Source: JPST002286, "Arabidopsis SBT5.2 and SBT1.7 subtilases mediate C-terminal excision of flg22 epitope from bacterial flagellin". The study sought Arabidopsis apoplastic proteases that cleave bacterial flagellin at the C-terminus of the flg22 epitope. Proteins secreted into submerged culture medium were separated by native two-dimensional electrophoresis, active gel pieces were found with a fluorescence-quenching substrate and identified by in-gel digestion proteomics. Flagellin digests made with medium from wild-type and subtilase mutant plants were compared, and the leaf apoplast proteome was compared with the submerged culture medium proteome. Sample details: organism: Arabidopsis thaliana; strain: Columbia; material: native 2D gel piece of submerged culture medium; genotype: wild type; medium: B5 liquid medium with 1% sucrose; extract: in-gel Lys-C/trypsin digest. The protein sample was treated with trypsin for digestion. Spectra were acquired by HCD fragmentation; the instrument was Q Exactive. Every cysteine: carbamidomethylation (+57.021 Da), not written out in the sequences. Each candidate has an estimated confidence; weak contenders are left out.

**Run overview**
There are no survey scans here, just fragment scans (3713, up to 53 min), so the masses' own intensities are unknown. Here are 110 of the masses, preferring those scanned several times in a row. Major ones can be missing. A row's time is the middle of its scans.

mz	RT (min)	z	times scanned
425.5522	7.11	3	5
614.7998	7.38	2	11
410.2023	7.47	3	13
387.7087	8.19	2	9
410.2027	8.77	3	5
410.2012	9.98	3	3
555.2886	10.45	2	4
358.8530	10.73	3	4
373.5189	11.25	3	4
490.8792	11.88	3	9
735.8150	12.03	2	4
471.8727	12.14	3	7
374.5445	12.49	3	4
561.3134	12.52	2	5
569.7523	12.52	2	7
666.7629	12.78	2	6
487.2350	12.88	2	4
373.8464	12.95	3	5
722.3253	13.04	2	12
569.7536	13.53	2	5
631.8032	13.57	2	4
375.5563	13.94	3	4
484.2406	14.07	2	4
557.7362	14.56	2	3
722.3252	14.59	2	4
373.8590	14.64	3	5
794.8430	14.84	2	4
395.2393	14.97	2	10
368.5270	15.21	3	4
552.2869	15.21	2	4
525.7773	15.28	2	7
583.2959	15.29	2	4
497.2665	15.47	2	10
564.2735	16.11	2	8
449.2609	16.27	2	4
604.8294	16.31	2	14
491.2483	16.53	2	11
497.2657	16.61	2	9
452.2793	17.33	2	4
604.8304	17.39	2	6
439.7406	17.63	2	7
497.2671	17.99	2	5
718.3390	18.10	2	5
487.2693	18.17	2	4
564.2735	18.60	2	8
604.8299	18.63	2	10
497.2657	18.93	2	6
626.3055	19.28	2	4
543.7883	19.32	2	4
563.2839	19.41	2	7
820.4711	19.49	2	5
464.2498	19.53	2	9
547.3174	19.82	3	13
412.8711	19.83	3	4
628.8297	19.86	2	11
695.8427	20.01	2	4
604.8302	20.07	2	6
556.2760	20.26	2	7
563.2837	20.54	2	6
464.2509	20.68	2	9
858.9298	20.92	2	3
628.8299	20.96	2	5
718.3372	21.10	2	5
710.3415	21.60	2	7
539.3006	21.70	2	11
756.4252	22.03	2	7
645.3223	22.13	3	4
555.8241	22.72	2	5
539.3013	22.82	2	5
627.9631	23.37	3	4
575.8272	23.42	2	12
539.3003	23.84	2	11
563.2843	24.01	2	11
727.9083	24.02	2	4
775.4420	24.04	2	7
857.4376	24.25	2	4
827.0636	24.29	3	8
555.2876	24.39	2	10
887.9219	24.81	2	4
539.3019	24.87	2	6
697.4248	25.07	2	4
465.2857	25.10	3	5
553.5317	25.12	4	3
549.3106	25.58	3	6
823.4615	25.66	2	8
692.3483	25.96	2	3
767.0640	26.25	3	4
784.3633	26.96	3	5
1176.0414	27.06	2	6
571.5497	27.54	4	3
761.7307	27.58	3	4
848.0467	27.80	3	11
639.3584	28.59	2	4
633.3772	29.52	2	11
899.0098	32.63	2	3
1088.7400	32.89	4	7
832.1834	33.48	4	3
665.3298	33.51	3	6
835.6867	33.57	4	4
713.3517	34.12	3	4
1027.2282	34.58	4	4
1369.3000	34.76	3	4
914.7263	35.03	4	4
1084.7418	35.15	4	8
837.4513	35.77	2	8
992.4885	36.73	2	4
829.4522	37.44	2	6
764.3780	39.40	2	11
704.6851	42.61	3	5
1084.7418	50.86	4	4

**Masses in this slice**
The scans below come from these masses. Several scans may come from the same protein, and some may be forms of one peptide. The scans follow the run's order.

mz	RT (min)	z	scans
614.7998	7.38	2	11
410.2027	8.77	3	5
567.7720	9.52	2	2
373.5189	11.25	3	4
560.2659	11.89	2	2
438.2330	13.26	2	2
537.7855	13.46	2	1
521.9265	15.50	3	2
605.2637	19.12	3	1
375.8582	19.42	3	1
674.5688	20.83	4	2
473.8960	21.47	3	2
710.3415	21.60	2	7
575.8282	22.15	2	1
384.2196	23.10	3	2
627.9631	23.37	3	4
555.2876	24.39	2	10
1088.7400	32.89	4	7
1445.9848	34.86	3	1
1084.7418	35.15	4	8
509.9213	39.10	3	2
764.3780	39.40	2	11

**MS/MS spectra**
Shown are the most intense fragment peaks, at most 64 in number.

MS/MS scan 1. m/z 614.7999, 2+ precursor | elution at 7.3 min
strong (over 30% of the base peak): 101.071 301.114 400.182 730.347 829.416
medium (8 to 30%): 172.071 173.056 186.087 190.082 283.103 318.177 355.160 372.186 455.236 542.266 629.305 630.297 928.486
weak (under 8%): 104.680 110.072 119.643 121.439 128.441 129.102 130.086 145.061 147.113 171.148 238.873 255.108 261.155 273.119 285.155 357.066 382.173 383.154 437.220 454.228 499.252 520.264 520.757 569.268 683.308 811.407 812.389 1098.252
Fragment ions: y1 +K 147.113; y2 +N 261.155; y3 +G 318.177; y4 +H 455.236; y5 +S 542.266; y6 +S 629.305; y7 +T 730.347; y8 +V 829.416; y9 +V 928.486; b2 +DG 173.056; b3 +Q 301.114; b4 +V 400.182; b5 +V 499.252; y1-H2O 129.102; y1-NH3 130.086; y8-H2O 811.407; y8-NH3 812.389; y10-NH3++ 520.264; b3-H2O 283.103; b4-H2O 382.173; b4-NH3 383.154; a2 145.061; a3 273.119; a4 372.186; int. GN 172.071; int. GQ 186.087; int. GQV 285.155; imm(Q) 101.071; imm(H) 110.072
Candidates:
* DGQVVTSSHGNK | 99%
From: Jacalin-related lectin 9 (JAL9, F4IB95, Arabidopsis thaliana)

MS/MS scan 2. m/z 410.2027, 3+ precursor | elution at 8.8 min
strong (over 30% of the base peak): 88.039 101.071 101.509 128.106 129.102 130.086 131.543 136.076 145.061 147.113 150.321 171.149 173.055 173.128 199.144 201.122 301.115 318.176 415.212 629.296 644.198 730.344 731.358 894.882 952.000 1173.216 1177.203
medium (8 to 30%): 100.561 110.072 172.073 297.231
The same neutral mass as scan 1, in a different charge state. The peaks in common include that scan's b2, b3, y1, y3, y6 and y7.
Fragment ions: y1 +K 147.113; y3 +GN 318.176; y6 +SSH 629.296; y7 +T 730.344; y8++ +V 415.212; b2 +DG 173.055; b3 +Q 301.115; y1-H2O 129.102; y1-NH3 130.086; a1 88.039; a2 145.061; int. VV-CO 171.149; int. GN 172.073; int. VT-CO 173.128; int. VV 199.144; int. VT 201.122; imm(Q) 101.071; imm(H) 110.072
Candidates:
* DGQVVTSSHGNK | 99%
From: Jacalin-related lectin 9 (JAL9, F4IB95, Arabidopsis thaliana)

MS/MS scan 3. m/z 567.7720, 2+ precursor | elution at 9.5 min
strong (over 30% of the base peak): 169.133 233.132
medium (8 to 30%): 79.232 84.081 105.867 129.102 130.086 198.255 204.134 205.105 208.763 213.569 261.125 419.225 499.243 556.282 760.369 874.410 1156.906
Fragment ions: y2 +GK 204.134; y5 +GSA 419.225; y6 +H 556.282; y8 +GF 760.369; y9 +N 874.410; b2 +M[Oxidation]I 261.125; y1-H2O 129.102; y1-NH3 130.086; a2 233.132; imm(K-NH3) 84.081
Candidates:
* M[Oxidation]INGFHGSAGK | 99%
From: Jacalin-related lectin 9 (JAL9, F4IB95, Arabidopsis thaliana)

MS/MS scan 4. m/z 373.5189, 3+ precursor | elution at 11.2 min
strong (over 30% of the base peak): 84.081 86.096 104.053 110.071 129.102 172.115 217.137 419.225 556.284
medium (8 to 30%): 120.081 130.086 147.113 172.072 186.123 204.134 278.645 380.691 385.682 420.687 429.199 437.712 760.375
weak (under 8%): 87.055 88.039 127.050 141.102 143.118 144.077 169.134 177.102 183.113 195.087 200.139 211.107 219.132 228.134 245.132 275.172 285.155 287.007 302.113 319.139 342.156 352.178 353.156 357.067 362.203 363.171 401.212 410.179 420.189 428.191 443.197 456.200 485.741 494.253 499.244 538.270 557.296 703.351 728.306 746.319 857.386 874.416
Against scan 3, this peptide measures about 15.99 Da lighter. Recurring here: that scan's y2, y5, y6, y8 and y9. Moved by the same mass: that scan's b2 to 245.132.
Fragment ions: y1 +K 147.113; y2 +G 204.134; y3 +A 275.172; y4 +S 362.203; y5 +G 419.225; y6 +H 556.284; y6++ 278.645; y7 +F 703.351; y7++ 352.178; y8 +G 760.375; y8++ 380.691; y9 +N 874.416; y9++ 437.712; y10++ +I 494.253; b2 +MI 245.132; y1-H2O 129.102; y1-NH3 130.086; y2-H2O 186.123; y5-H2O 401.212; y6-H2O 538.270; y9-NH3 857.386; y9-NH3++ 429.199; y10-NH3++ 485.741; b6-NH3++ 342.156; a2 217.137; int. NG-CO 144.077; int. NG 172.072; int. HG 195.087; int. IN-CO 200.139; int. IN 228.134; int. ING 285.155; int. NGF 319.139; int. HGSA 353.156; int. NGFH 456.200; imm(K-NH3) 84.081; imm(L/I) 86.096; imm(N) 87.055; imm(M) 104.053; imm(H) 110.071; imm(F) 120.081
Candidates:
* MINGFHGSAGK | 99%
From: Jacalin-related lectin 9 (JAL9, F4IB95, Arabidopsis thaliana)

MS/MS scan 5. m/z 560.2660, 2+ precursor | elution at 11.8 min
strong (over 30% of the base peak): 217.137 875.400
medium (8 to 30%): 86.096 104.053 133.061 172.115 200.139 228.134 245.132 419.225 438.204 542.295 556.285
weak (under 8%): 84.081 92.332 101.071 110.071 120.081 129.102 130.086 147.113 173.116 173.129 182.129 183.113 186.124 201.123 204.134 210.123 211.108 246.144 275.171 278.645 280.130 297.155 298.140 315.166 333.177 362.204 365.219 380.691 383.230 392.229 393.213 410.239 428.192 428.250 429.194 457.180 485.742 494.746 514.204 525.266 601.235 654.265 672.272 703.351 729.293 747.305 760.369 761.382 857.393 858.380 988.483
Compared with scan 4, this peptide measures about 0.98 Da heavier. The peaks in common include scan 4's y3, y4, y5, y6, y6++, y7, y8 and y8++. Shifted by that mass, divided by the ion's charge: that scan's y9 to 875.400, y9++ to 438.204, y10++ to 494.746.
Fragment ions: y1 +K 147.113; y2 +G 204.134; y3 +A 275.171; y4 +S 362.204; y5 +G 419.225; y6 +H 556.285; y6++ 278.645; y7 +F 703.351; y8 +G 760.369; y8++ 380.691; y9 +N[Deamidated] 875.400; y9++ 438.204; y10 +I 988.483; y10++ 494.746; b2 +MI 245.132; y1-H2O 129.102; y1-NH3 130.086; y2-H2O 186.124; y9-H2O 857.393; y9-NH3 858.380; y9-H2O++ 429.194; y10-H2O++ 485.742; a2 217.137; int. N[Deamidated]GFH 457.180; imm(K-NH3) 84.081; imm(L/I) 86.096; imm(M) 104.053; imm(H) 110.071; imm(F) 120.081
Candidates:
* MIN[Deamidated]GFHGSAGK | 99%
From: Jacalin-related lectin 9 (JAL9, F4IB95, Arabidopsis thaliana)

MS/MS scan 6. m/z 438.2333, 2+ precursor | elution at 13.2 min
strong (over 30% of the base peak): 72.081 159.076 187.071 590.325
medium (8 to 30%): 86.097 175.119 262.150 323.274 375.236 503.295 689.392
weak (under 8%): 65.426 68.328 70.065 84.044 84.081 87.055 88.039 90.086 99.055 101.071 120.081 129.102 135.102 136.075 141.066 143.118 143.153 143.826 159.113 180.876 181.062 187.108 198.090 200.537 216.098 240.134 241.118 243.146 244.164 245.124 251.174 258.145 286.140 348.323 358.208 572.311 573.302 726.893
Fragment ions: y1 +R 175.119; y2 +S 262.150; y3 +L 375.236; y4 +Q 503.295; y5 +S 590.325; y6 +V 689.392; b2 +DA 187.071; b3 +V 286.140; y2-NH3 245.124; y3-NH3 358.208; y4-H2O++ 243.146; y5-H2O 572.311; y5-NH3 573.302; a1 88.039; a2 159.076; a3 258.145; int. VS-CO 159.113; int. VS 187.108; int. SQ 216.098; imm(V) 72.081; imm(Q-NH3) 84.044; imm(L/I) 86.097; imm(Q) 101.071
Candidates:
* DAVSQLSR | 99%
From: Polygalacturonase (At4g23500, A0A5S9XVT1, Arabidopsis thaliana)

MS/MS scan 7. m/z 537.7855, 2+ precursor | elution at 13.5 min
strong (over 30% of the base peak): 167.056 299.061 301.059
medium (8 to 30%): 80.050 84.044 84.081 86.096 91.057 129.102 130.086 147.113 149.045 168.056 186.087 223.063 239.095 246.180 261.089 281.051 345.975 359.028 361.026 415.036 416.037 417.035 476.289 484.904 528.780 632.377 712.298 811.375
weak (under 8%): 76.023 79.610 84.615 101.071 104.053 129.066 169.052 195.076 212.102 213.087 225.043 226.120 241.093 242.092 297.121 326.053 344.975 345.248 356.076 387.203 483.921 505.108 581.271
Fragment ions: y1 +K 147.113; y2 +V 246.180; y3 +V 345.248; y4 +M 476.289; y6 +GV 632.377; y1-H2O 129.102; y1-NH3 130.086; b3-H2O 297.121; b6-H2O 581.271; b7-H2O 712.298; b8-H2O 811.375; a1 101.071; precursor-H2O++ 528.780; int. GVMV 387.203; imm(E-H2O) 84.044; imm(K-NH3) 84.081; imm(M) 104.053
Candidates:
* QEGQGVMVVK | 99%
From: hypothetical protein (AT9943_LOCUS11069, A0A7G2EQ97, Arabidopsis thaliana)

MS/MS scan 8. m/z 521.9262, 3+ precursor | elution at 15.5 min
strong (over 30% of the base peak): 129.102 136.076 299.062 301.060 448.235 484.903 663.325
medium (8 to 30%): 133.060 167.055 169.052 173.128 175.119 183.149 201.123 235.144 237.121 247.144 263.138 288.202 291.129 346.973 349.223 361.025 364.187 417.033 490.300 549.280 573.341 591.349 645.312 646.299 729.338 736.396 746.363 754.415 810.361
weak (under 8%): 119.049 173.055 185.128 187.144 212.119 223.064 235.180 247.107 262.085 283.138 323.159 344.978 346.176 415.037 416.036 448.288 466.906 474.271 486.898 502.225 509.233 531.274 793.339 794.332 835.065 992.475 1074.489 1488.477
Fragment ions: y1 +R 175.119; y2 +I 288.202; y3 +C 448.235; y4 +T 549.280; y5 +N 663.325; y6 +M[Oxidation] 810.361; b4 490.300; b5 +T 591.349; b6 +Y 754.415; y4-H2O 531.274; y5-H2O 645.312; y5-NH3 646.299; y5-H2O++ 323.159; y6-CH4SO 746.363; y6-NH3 793.339; b5-H2O 573.341; b6-H2O 736.396; int. VT-CO 173.128; int. VT 201.123; int. VY-CO 235.144; int. M[Oxidation]N 262.085; int. VY 263.138; int. YVT-H2O 346.176; int. YVT 364.187; imm(Y) 136.076
Candidates:
* KVYVTYM[Oxidation]NTCIR | 99%
From: Jacalin-related lectin 9 (JAL9, F4IB95, Arabidopsis thaliana)

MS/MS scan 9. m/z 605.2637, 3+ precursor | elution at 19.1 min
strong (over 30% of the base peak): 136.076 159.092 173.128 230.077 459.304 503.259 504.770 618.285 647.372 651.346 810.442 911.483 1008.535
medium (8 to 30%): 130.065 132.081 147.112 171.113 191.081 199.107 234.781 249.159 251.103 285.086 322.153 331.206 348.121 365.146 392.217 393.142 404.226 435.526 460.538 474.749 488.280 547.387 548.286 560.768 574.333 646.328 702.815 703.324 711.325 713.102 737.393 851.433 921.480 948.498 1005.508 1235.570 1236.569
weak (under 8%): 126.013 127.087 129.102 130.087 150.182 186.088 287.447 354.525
Fragment ions: y1 +K 147.112; y4 +GVR 459.304; y5 +D 574.333; y6 +Y 737.393; y7 +N 851.433; y8 +P 948.498; y8++ 474.749; y9 +G 1005.508; y9++ 503.259; y10++ +D 560.768; y11 +D 1235.570; y11++ 618.285; y12++ +W 711.325; b3 +GGD 230.077; b4 +Y 393.142; y1-H2O 129.102; y1-NH3 130.087; y12-NH3++ 702.815; a4 365.146; imm(Y) 136.076; imm(W) 159.092; y11 isotope 1236.569
Candidates:
* GGDYWDDGPNYDGVRK | 99%
From: Jacalin-related lectin 9 (JAL9, F4IB95, Arabidopsis thaliana)

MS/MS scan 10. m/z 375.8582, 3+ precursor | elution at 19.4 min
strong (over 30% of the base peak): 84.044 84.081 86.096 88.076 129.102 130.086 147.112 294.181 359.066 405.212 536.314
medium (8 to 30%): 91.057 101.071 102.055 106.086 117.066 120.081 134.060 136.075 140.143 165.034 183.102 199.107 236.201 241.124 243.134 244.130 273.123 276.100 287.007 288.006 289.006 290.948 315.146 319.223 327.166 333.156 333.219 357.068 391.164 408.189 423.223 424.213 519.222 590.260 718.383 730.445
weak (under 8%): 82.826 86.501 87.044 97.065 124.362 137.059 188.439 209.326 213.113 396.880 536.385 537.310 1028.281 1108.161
Fragment ions: y1 +K 147.112; y2 +F 294.181; y3 +E 423.223; b3 +SGV 244.130; b4 +M[Oxidation] 391.164; b5 +Q 519.222; b6 +A 590.260; y1-H2O 129.102; y1-NH3 130.086; y3-H2O 405.212; y6-NH3 718.383; b4-CH4SO 327.166; a2 117.066; int. LE 243.134; int. M[Oxidation]Q 276.100; imm(E-H2O) 84.044; imm(K-NH3) 84.081; imm(L/I) 86.096; imm(Q) 101.071; imm(E) 102.055; imm(F) 120.081
Candidates:
* SGVM[Oxidation]QALEFK | 99%
From: Jacalin-related lectin 9 (JAL9, F4IB95, Arabidopsis thaliana)

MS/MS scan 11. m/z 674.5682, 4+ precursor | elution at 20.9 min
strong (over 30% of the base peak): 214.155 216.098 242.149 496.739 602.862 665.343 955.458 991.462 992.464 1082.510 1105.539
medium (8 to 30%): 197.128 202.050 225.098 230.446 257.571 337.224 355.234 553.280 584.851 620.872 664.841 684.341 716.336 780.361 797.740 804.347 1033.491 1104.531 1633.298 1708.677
Fragment ions: nothing assigned
Candidates: none found

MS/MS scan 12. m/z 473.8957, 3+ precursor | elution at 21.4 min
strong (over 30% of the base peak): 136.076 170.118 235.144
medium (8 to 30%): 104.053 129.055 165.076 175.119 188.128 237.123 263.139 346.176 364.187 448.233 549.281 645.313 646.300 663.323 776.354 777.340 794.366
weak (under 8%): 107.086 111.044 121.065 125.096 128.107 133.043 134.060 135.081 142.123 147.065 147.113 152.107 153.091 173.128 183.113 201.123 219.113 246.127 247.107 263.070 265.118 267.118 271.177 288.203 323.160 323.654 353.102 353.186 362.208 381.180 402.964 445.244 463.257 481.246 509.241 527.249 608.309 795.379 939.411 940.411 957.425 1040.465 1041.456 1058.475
Compared with scan 8, the neutral mass is about 144.09 Da lighter. The peaks in common include scan 8's y1, y2, y3, y4 and y5.
Fragment ions: y1 +R 175.119; y2 +I 288.203; y3 +C 448.233; y4 +T 549.281; y5 +N 663.323; y6 +M 794.366; y7 +Y 957.425; y8 +T 1058.475; b2 +VY 263.139; b3 +V 362.208; b4 +T 463.257; y2-NH3 271.177; y5-H2O 645.313; y5-NH3 646.300; y5-H2O++ 323.160; y5-NH3++ 323.654; y6-H2O 776.354; y6-NH3 777.340; y7-H2O 939.411; y8-H2O 1040.465; y8-NH3 1041.456; b4-H2O 445.244; b5-H2O 608.309; a2 235.144; int. VT-CO 173.128; int. VT-H2O 183.113; int. VT 201.123; int. TY-CO 237.123; int. TY-H2O 247.107; int. TY 265.118; int. YVT-H2O 346.176; int. YVT 364.187; int. YVTY 527.249; imm(M) 104.053; imm(C(cam)) 133.043; imm(Y) 136.076
Candidates:
* VYVTYMNTCIR | 99%
From: Jacalin-related lectin 9 (JAL9, F4IB95, Arabidopsis thaliana)

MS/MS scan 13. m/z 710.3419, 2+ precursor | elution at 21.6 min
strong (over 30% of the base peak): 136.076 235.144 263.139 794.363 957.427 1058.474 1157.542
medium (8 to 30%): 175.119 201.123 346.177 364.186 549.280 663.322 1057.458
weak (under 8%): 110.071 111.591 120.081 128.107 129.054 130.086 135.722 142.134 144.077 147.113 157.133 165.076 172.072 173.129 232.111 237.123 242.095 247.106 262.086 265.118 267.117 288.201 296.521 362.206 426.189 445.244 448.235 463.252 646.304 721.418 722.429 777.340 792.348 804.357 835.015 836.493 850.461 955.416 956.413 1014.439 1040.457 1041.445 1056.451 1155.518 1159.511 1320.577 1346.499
The same neutral mass as scan 12, in a different charge state and at about the same time. Shared peaks include scan 12's y1, y2, y3, y4, y5, y6, y7 and y8.
Fragment ions: y1 +R 175.119; y2 +I 288.201; y3 +C 448.235; y4 +T 549.280; y5 +N 663.322; y6 +M 794.363; y7 +Y 957.427; y8 +T 1058.474; y9 +V 1157.542; b2 +VY 263.139; b3 +V 362.206; b4 +T 463.252; y6-NH3 777.340; y8-H2O 1040.457; y8-NH3 1041.445; b4-H2O 445.244; b8-NH3 955.416; a2 235.144; int. VT-CO 173.129; int. VT 201.123; int. TY-CO 237.123; int. TY-H2O 247.106; int. TC 262.086; int. TY 265.118; int. YVT-H2O 346.177; int. YVT 364.186; imm(Y) 136.076
Candidates:
* VYVTYMNTCIR | 99%
From: Jacalin-related lectin 9 (JAL9, F4IB95, Arabidopsis thaliana)

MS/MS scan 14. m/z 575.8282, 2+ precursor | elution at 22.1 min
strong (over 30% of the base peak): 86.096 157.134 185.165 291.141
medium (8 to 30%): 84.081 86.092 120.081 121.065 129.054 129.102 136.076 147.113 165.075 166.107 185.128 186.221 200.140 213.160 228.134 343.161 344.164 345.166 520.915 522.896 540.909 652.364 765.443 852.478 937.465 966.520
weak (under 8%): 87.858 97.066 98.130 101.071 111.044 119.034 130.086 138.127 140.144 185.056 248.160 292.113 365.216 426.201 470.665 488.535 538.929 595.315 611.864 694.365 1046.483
Fragment ions: y1 +K 147.113; y2 +T 248.160; y6 652.364; y7 +I 765.443; y8 +S 852.478; y9 +N 966.520; b2 +AL 185.128; y1-H2O 129.102; y1-NH3 130.086; a2 157.134; imm(K-NH3) 84.081; imm(L/I) 86.096; imm(Y) 136.076
Candidates:
* ALNSIGAYLTK | 99%
From: Jacalin-related lectin 9 (JAL9, F4IB95, Arabidopsis thaliana)

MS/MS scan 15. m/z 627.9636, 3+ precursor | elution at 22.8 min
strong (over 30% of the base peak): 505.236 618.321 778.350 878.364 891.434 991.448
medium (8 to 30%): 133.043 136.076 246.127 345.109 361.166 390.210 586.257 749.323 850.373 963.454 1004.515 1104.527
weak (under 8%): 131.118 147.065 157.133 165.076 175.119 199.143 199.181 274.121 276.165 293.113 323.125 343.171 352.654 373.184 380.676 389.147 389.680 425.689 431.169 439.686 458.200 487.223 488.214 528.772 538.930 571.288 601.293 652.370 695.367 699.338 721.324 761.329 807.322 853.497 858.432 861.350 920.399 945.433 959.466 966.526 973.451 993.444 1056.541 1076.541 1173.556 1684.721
Fragment ions: nothing assigned
Candidates: not identified

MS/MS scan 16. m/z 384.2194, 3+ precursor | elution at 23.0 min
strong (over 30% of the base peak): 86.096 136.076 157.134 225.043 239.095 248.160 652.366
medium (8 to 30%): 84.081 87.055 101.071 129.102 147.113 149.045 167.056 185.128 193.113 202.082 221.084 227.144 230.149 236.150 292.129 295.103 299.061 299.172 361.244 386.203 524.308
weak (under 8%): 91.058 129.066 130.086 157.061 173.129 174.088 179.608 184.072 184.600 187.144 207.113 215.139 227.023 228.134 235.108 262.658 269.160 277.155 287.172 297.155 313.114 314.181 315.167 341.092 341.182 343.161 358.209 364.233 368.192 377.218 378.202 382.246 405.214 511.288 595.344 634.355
Same neutral mass as scan 14, at another charge. Recurring here: scan 14's b2, y1, y2 and y6.
Fragment ions: y1 +K 147.113; y2 +T 248.160; y3 +L 361.244; y4 +Y 524.308; y4++ 262.658; y5 +A 595.344; y6 +G 652.366; b2 +AL 185.128; b3 +N 299.172; b4 +S 386.203; y1-H2O 129.102; y1-NH3 130.086; y2-H2O 230.149; y6-H2O 634.355; b4-H2O 368.192; a2 157.134; a4 358.209; int. GA-CO 101.071; int. GA 129.066; int. NS-CO 174.088; int. NS-H2O 184.072; int. LT-CO 187.144; int. NS 202.082; int. AY-CO 207.113; int. LT 215.139; int. LN 228.134; int. AY 235.108; int. YL 277.155; int. GAY 292.129; int. LNS-H2O 297.155; int. LNS 315.167; int. YLT 378.202; int. IGAY 405.214; imm(K-NH3) 84.081; imm(L/I) 86.096; imm(N) 87.055; imm(Y) 136.076
Candidates:
* ALNSIGAYLTK | 99%
From: Jacalin-related lectin 9 (JAL9, F4IB95, Arabidopsis thaliana)

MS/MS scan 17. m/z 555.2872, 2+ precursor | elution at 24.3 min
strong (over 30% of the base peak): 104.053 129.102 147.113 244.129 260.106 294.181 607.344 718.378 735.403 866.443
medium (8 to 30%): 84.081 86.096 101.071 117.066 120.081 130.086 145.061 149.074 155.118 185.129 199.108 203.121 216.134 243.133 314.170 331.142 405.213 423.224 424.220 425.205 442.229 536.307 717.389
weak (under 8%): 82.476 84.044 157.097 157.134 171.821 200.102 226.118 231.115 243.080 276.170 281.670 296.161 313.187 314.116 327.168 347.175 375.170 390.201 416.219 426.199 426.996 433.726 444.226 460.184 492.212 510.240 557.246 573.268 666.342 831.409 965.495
Relative to scan 10, this peptide measures about 15.99 Da lighter. Shared peaks include scan 10's b3, y1, y2 and y3. Shifted by that mass: that scan's b4 to 375.170.
Fragment ions: y1 +K 147.113; y2 +F 294.181; y3 +E 423.224; y4 +L 536.307; y5 +A 607.344; y6 +Q 735.403; y7 +M 866.443; y7++ 433.726; b2 +SG 145.061; b3 +V 244.129; b4 +M 375.170; y1-H2O 129.102; y1-NH3 130.086; y2-H2O 276.170; y3-H2O 405.213; y6-H2O 717.389; y6-NH3 718.378; b3-H2O 226.118; a2 117.066; a3 216.134; a4 347.175; int. GV 157.097; int. AL-CO 157.134; int. AL 185.129; int. QA 200.102; int. VM-CO 203.121; int. VM 231.115; int. LE 243.133; int. MQ 260.106; int. ALE-H2O 296.161; int. QAL 313.187; int. ALE 314.170; int. MQA 331.142; int. LEF 390.201; int. QALE 442.229; int. MQAL 444.226; imm(E-H2O) 84.044; imm(K-NH3) 84.081; imm(L/I) 86.096; imm(Q) 101.071; imm(M) 104.053; imm(F) 120.081
Candidates:
* SGVMQALEFK | 99%
From: Jacalin-related lectin 9 (JAL9, F4IB95, Arabidopsis thaliana)

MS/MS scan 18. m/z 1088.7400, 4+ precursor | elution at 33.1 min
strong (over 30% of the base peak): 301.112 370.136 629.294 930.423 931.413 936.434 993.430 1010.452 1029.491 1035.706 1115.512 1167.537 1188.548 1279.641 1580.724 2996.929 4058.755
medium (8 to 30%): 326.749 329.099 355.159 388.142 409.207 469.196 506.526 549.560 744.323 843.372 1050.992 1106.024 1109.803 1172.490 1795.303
Fragment ions: y3 +FDK 409.207; y5 +GY 629.294; y6 +D 744.323; y7 +V 843.372; y8 +S 930.423; y9 +V 1029.491; y11 +HI 1279.641; y17++ 993.430; b3 +DGQ 301.112; b4 +S 388.142; b10 1010.452; b4-H2O 370.136; b5-H2O 469.196
Candidates:
* DGQSVEGSIHGVSGSGFTQM[Oxidation]FEIDYQNGEHIVSVDGYFDK | 90%
From: Jacalin-related lectin 9 (JAL9, F4IB95, Arabidopsis thaliana)

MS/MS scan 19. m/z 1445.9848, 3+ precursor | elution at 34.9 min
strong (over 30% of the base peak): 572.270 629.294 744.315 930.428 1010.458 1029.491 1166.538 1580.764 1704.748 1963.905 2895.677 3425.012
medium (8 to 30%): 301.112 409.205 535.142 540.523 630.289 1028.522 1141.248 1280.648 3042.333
Against scan 18, the neutral mass is about 16.00 Da lighter. The peaks in common include scan 18's b3, b10, y3, y5, y6, y8 and y9.
Fragment ions: y3 +FDK 409.205; y4 +Y 572.270; y5 +G 629.294; y6 +D 744.315; y8 +SV 930.428; y9 +V 1029.491; b3 +DGQ 301.112; b10 1010.458; b12 +GV 1166.538
Candidates:
* DGQSVEGSIHGVSGSGFTQMFEIDYQNGEHIVSVDGYFDK | 60%
From: Jacalin-related lectin 9 (JAL9, F4IB95, Arabidopsis thaliana), if the peptide is right

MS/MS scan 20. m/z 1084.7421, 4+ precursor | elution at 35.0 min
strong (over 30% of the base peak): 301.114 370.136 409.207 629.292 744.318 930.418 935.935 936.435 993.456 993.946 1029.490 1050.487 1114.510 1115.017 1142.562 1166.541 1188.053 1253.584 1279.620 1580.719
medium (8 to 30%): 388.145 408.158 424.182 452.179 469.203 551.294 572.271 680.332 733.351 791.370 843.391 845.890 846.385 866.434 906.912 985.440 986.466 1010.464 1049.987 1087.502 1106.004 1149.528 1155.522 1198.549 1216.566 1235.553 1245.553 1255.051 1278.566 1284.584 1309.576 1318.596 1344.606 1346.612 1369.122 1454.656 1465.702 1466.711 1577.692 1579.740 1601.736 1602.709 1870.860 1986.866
Compared with scan 18, the neutral mass is about 15.99 Da lighter. The peaks in common include that scan's b10, y3, y5, y6, y7, y8, y9 and y11.
Fragment ions: y3 +FDK 409.207; y4 +Y 572.271; y5 +G 629.292; y6 +D 744.318; y7 +V 843.391; y8 +S 930.418; y9 +V 1029.490; y10 +I 1142.562; y11 +H 1279.620; y13 +GE 1465.702; y13++ 733.351; y14 +N 1579.740; y16 +YQ 1870.860; y16++ 935.935; y17++ +D 993.456; y18++ +I 1049.987; y19++ +E 1114.510; y20++ +F 1188.053; b3 +DGQ 301.114; b4 +S 388.145; b10 1010.464; b12 +GV 1166.541; b13 +S 1253.584; b16 +GSG 1454.656; b17 +F 1601.736; y15-NH3++ 845.890; y19-NH3++ 1106.004; b4-H2O 370.136; b5-H2O 469.203; b12-NH3 1149.528; b13-H2O 1235.553; b19-H2O++ 906.912; int. MFE 408.158; y15-NH3++ isotope 846.385; y16++ isotope 936.435; y18++ isotope 1050.487; y19++ isotope 1115.017; y13 isotope 1466.711
Candidates:
* DGQSVEGSIHGVSGSGFTQMFEIDYQNGEHIVSVDGYFDK | 99%
From: Jacalin-related lectin 9 (JAL9, F4IB95, Arabidopsis thaliana)

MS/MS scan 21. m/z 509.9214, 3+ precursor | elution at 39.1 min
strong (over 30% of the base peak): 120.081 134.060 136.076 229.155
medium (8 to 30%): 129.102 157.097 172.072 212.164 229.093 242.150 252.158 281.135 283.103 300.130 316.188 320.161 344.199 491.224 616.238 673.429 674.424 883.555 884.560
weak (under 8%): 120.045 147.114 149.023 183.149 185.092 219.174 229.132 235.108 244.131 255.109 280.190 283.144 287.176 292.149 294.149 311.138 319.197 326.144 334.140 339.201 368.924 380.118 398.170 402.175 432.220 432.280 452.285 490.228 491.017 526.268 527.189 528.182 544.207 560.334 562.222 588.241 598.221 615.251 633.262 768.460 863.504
Fragment ions: y2 +PI 229.155; y3 +S 316.188; b2 +NG 172.072; b3 +G 229.093; b4 +A 300.130; b6 +FD 562.222; b7 +A 633.262; b4-NH3 283.103; b7-H2O 615.251; b7-NH3 616.238; int. AIG 242.150; int. GVY 320.161; int. AFD 334.140; int. YFS 398.170; imm(F) 120.081; imm(Y) 136.076
Candidates:
* NGGAFDAIGVYFSPI | 99%
From: Jacalin-related lectin 9 (JAL9, F4IB95, Arabidopsis thaliana)

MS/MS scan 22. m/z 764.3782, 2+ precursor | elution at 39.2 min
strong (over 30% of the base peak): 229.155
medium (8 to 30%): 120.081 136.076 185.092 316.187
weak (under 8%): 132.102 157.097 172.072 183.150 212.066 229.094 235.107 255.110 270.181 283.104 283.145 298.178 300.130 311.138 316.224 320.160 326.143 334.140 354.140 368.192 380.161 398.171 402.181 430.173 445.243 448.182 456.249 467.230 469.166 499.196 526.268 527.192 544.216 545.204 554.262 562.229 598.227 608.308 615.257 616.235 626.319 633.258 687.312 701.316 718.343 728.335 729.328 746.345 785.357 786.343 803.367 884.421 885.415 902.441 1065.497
The same neutral mass as scan 21, in a different charge state and at about the same time. Recurring here: scan 21's b2, b3, b4, b6, b7, y2 and y3.
Fragment ions: y1 +I 132.102; y2 +P 229.155; y3 +S 316.187; y5 +YF 626.319; b2 +NG 172.072; b3 +G 229.094; b4 +A 300.130; b6 +FD 562.229; b7 +A 633.258; b8 +I 746.345; b9 +G 803.367; b10 +V 902.441; b11 +Y 1065.497; y3-H2O 298.178; y4-H2O 445.243; y5-H2O 608.308; b3-NH3 212.066; b4-NH3 283.104; b5-NH3 430.173; b6-H2O 544.216; b6-NH3 545.204; b7-H2O 615.257; b7-NH3 616.235; b8-H2O 728.335; b8-NH3 729.328; b9-H2O 785.357; b9-NH3 786.343; b10-H2O 884.421; b10-NH3 885.415; int. GV 157.097; int. SP 185.092; int. FS 235.107; int. IGV 270.181; int. YF-CO 283.145; int. YF 311.138; int. GVY 320.160; int. AFD 334.140; int. YFS-H2O 380.161; int. YFS 398.171; int. GVYF 467.230; imm(F) 120.081; imm(Y) 136.076
Candidates:
* NGGAFDAIGVYFSPI | 99%
From: Jacalin-related lectin 9 (JAL9, F4IB95, Arabidopsis thaliana)

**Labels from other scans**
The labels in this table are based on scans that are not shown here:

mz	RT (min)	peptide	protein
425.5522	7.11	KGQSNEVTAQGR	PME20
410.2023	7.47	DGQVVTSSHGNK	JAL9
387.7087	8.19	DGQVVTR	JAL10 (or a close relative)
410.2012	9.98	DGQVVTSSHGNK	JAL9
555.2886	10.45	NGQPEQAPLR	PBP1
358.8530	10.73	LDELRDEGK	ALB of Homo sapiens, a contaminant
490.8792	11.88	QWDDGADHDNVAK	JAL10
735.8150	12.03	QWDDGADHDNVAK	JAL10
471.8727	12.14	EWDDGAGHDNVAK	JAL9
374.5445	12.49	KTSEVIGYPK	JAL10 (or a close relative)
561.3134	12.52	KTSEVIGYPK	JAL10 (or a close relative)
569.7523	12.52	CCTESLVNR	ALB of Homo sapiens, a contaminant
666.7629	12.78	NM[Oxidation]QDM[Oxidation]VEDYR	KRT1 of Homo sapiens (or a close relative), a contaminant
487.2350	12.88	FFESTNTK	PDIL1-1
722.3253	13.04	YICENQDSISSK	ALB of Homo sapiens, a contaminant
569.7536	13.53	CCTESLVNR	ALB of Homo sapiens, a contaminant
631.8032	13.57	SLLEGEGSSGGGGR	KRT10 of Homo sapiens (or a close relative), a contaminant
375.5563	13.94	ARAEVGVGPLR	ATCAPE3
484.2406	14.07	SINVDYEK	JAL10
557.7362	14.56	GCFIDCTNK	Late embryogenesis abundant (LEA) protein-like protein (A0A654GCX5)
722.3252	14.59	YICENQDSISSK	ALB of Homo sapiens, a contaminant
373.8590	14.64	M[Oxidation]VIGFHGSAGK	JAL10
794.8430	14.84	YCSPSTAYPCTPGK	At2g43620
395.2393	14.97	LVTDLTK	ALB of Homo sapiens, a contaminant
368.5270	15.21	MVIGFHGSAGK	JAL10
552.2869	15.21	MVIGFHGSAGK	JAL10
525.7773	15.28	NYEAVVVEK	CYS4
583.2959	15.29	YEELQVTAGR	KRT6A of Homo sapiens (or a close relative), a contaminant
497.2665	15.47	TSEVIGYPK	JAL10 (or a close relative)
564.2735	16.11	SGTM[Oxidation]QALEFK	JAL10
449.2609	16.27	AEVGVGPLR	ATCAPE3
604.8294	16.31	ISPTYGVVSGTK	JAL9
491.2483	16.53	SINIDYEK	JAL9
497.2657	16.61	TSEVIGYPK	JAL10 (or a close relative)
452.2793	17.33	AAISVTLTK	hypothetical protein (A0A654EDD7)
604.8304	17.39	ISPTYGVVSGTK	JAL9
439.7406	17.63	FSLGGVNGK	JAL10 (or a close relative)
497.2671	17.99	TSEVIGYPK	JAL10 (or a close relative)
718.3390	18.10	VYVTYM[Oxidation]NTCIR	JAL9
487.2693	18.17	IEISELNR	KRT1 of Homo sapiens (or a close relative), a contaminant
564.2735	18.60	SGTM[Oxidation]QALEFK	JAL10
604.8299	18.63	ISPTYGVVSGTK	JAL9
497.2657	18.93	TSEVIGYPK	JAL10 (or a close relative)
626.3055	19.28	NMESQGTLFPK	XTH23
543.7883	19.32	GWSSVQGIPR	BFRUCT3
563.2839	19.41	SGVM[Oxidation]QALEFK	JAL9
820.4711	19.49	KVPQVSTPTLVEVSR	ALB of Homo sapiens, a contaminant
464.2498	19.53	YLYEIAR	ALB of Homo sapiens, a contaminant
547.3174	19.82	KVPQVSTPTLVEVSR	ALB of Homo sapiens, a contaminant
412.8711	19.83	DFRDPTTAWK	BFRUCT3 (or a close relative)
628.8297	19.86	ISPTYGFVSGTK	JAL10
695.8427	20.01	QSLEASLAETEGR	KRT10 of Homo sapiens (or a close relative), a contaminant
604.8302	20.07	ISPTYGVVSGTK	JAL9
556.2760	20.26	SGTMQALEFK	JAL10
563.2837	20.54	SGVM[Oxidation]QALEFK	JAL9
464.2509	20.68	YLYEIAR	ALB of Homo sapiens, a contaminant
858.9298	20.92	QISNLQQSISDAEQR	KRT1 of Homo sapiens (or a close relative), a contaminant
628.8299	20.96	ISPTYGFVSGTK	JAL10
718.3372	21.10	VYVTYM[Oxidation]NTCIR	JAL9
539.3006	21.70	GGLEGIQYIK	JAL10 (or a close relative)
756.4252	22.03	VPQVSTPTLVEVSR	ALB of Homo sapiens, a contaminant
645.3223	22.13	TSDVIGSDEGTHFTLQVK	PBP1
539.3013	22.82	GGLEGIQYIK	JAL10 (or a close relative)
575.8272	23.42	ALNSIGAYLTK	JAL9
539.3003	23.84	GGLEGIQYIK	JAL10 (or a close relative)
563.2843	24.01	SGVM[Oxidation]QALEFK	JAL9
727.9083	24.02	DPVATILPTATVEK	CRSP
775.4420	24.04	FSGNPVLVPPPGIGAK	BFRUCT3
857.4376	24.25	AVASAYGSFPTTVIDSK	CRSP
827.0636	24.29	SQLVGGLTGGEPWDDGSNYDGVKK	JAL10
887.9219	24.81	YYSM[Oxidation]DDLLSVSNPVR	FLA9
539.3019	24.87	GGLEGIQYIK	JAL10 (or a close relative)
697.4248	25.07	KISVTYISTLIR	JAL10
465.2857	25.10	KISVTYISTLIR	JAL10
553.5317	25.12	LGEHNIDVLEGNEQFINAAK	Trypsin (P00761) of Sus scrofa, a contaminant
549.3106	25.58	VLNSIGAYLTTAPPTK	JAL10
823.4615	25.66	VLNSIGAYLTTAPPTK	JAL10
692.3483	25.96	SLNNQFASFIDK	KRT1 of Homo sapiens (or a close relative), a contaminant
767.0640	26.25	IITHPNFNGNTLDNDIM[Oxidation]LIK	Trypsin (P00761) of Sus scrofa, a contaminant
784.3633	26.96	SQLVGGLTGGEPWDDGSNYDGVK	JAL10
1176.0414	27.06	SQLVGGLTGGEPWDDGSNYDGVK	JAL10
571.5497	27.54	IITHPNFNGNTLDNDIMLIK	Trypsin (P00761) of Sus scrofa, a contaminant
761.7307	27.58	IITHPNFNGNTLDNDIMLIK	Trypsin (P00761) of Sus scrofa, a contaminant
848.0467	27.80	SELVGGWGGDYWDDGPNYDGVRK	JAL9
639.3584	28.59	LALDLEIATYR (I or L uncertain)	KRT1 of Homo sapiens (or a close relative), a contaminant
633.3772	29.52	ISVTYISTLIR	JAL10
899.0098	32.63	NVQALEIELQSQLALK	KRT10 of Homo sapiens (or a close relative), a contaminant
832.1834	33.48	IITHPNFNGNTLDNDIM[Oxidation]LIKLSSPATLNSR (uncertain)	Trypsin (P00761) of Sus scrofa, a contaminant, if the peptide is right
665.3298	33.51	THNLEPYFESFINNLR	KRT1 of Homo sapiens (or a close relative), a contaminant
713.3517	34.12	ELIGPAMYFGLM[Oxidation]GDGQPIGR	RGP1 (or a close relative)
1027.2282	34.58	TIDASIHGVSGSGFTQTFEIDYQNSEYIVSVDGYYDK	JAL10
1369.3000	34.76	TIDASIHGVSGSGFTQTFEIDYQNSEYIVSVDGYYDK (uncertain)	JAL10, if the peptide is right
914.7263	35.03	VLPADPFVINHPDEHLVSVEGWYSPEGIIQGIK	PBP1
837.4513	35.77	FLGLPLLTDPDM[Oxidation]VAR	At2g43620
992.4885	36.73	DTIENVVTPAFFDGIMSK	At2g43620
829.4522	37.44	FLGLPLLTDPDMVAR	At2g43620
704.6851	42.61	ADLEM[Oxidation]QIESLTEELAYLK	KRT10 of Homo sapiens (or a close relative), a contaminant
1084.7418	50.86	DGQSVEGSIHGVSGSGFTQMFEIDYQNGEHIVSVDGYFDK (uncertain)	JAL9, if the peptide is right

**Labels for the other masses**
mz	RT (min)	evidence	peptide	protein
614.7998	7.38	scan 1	DGQVVTSSHGNK	JAL9
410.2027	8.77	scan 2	DGQVVTSSHGNK	JAL9
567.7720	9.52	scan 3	M[Oxidation]INGFHGSAGK	JAL9
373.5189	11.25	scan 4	MINGFHGSAGK	JAL9
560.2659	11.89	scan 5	MIN[Deamidated]GFHGSAGK	JAL9
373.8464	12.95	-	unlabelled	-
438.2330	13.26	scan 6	DAVSQLSR	Polygalacturonase (A0A5S9XVT1)
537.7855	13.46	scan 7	QEGQGVMVVK	hypothetical protein (A0A7G2EQ97)
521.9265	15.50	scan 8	KVYVTYM[Oxidation]NTCIR	JAL9
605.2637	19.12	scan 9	GGDYWDDGPNYDGVRK	JAL9
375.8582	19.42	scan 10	SGVM[Oxidation]QALEFK	JAL9
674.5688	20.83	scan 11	unlabelled	-
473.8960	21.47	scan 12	VYVTYMNTCIR	JAL9
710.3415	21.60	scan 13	VYVTYMNTCIR	JAL9
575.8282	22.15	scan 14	ALNSIGAYLTK	JAL9
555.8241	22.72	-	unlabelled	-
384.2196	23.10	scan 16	ALNSIGAYLTK	JAL9
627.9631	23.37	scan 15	unlabelled	-
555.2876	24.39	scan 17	SGVMQALEFK	JAL9
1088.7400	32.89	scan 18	DGQSVEGSIHGVSGSGFTQM[Oxidation]FEIDYQNGEHIVSVDGYFDK	JAL9
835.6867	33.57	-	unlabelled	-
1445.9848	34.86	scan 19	DGQSVEGSIHGVSGSGFTQMFEIDYQNGEHIVSVDGYFDK (uncertain)	JAL9, if the peptide is right
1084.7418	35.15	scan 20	DGQSVEGSIHGVSGSGFTQMFEIDYQNGEHIVSVDGYFDK	JAL9
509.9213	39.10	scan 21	NGGAFDAIGVYFSPI	JAL9
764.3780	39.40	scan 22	NGGAFDAIGVYFSPI	JAL9

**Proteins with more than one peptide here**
- Scans 1, 2, 3, 4, 5, 8, 9, 10, 12, 13, 14, 16, 17, 18, 20, 21 and 22: 9 peptides of Jacalin-related lectin 9 (JAL9, F4IB95, Arabidopsis thaliana). These scans cover residues 68-117, 144-165, 178-204, 213-224 and 300-314 of its 314 residues. Scan 19 may belong here too.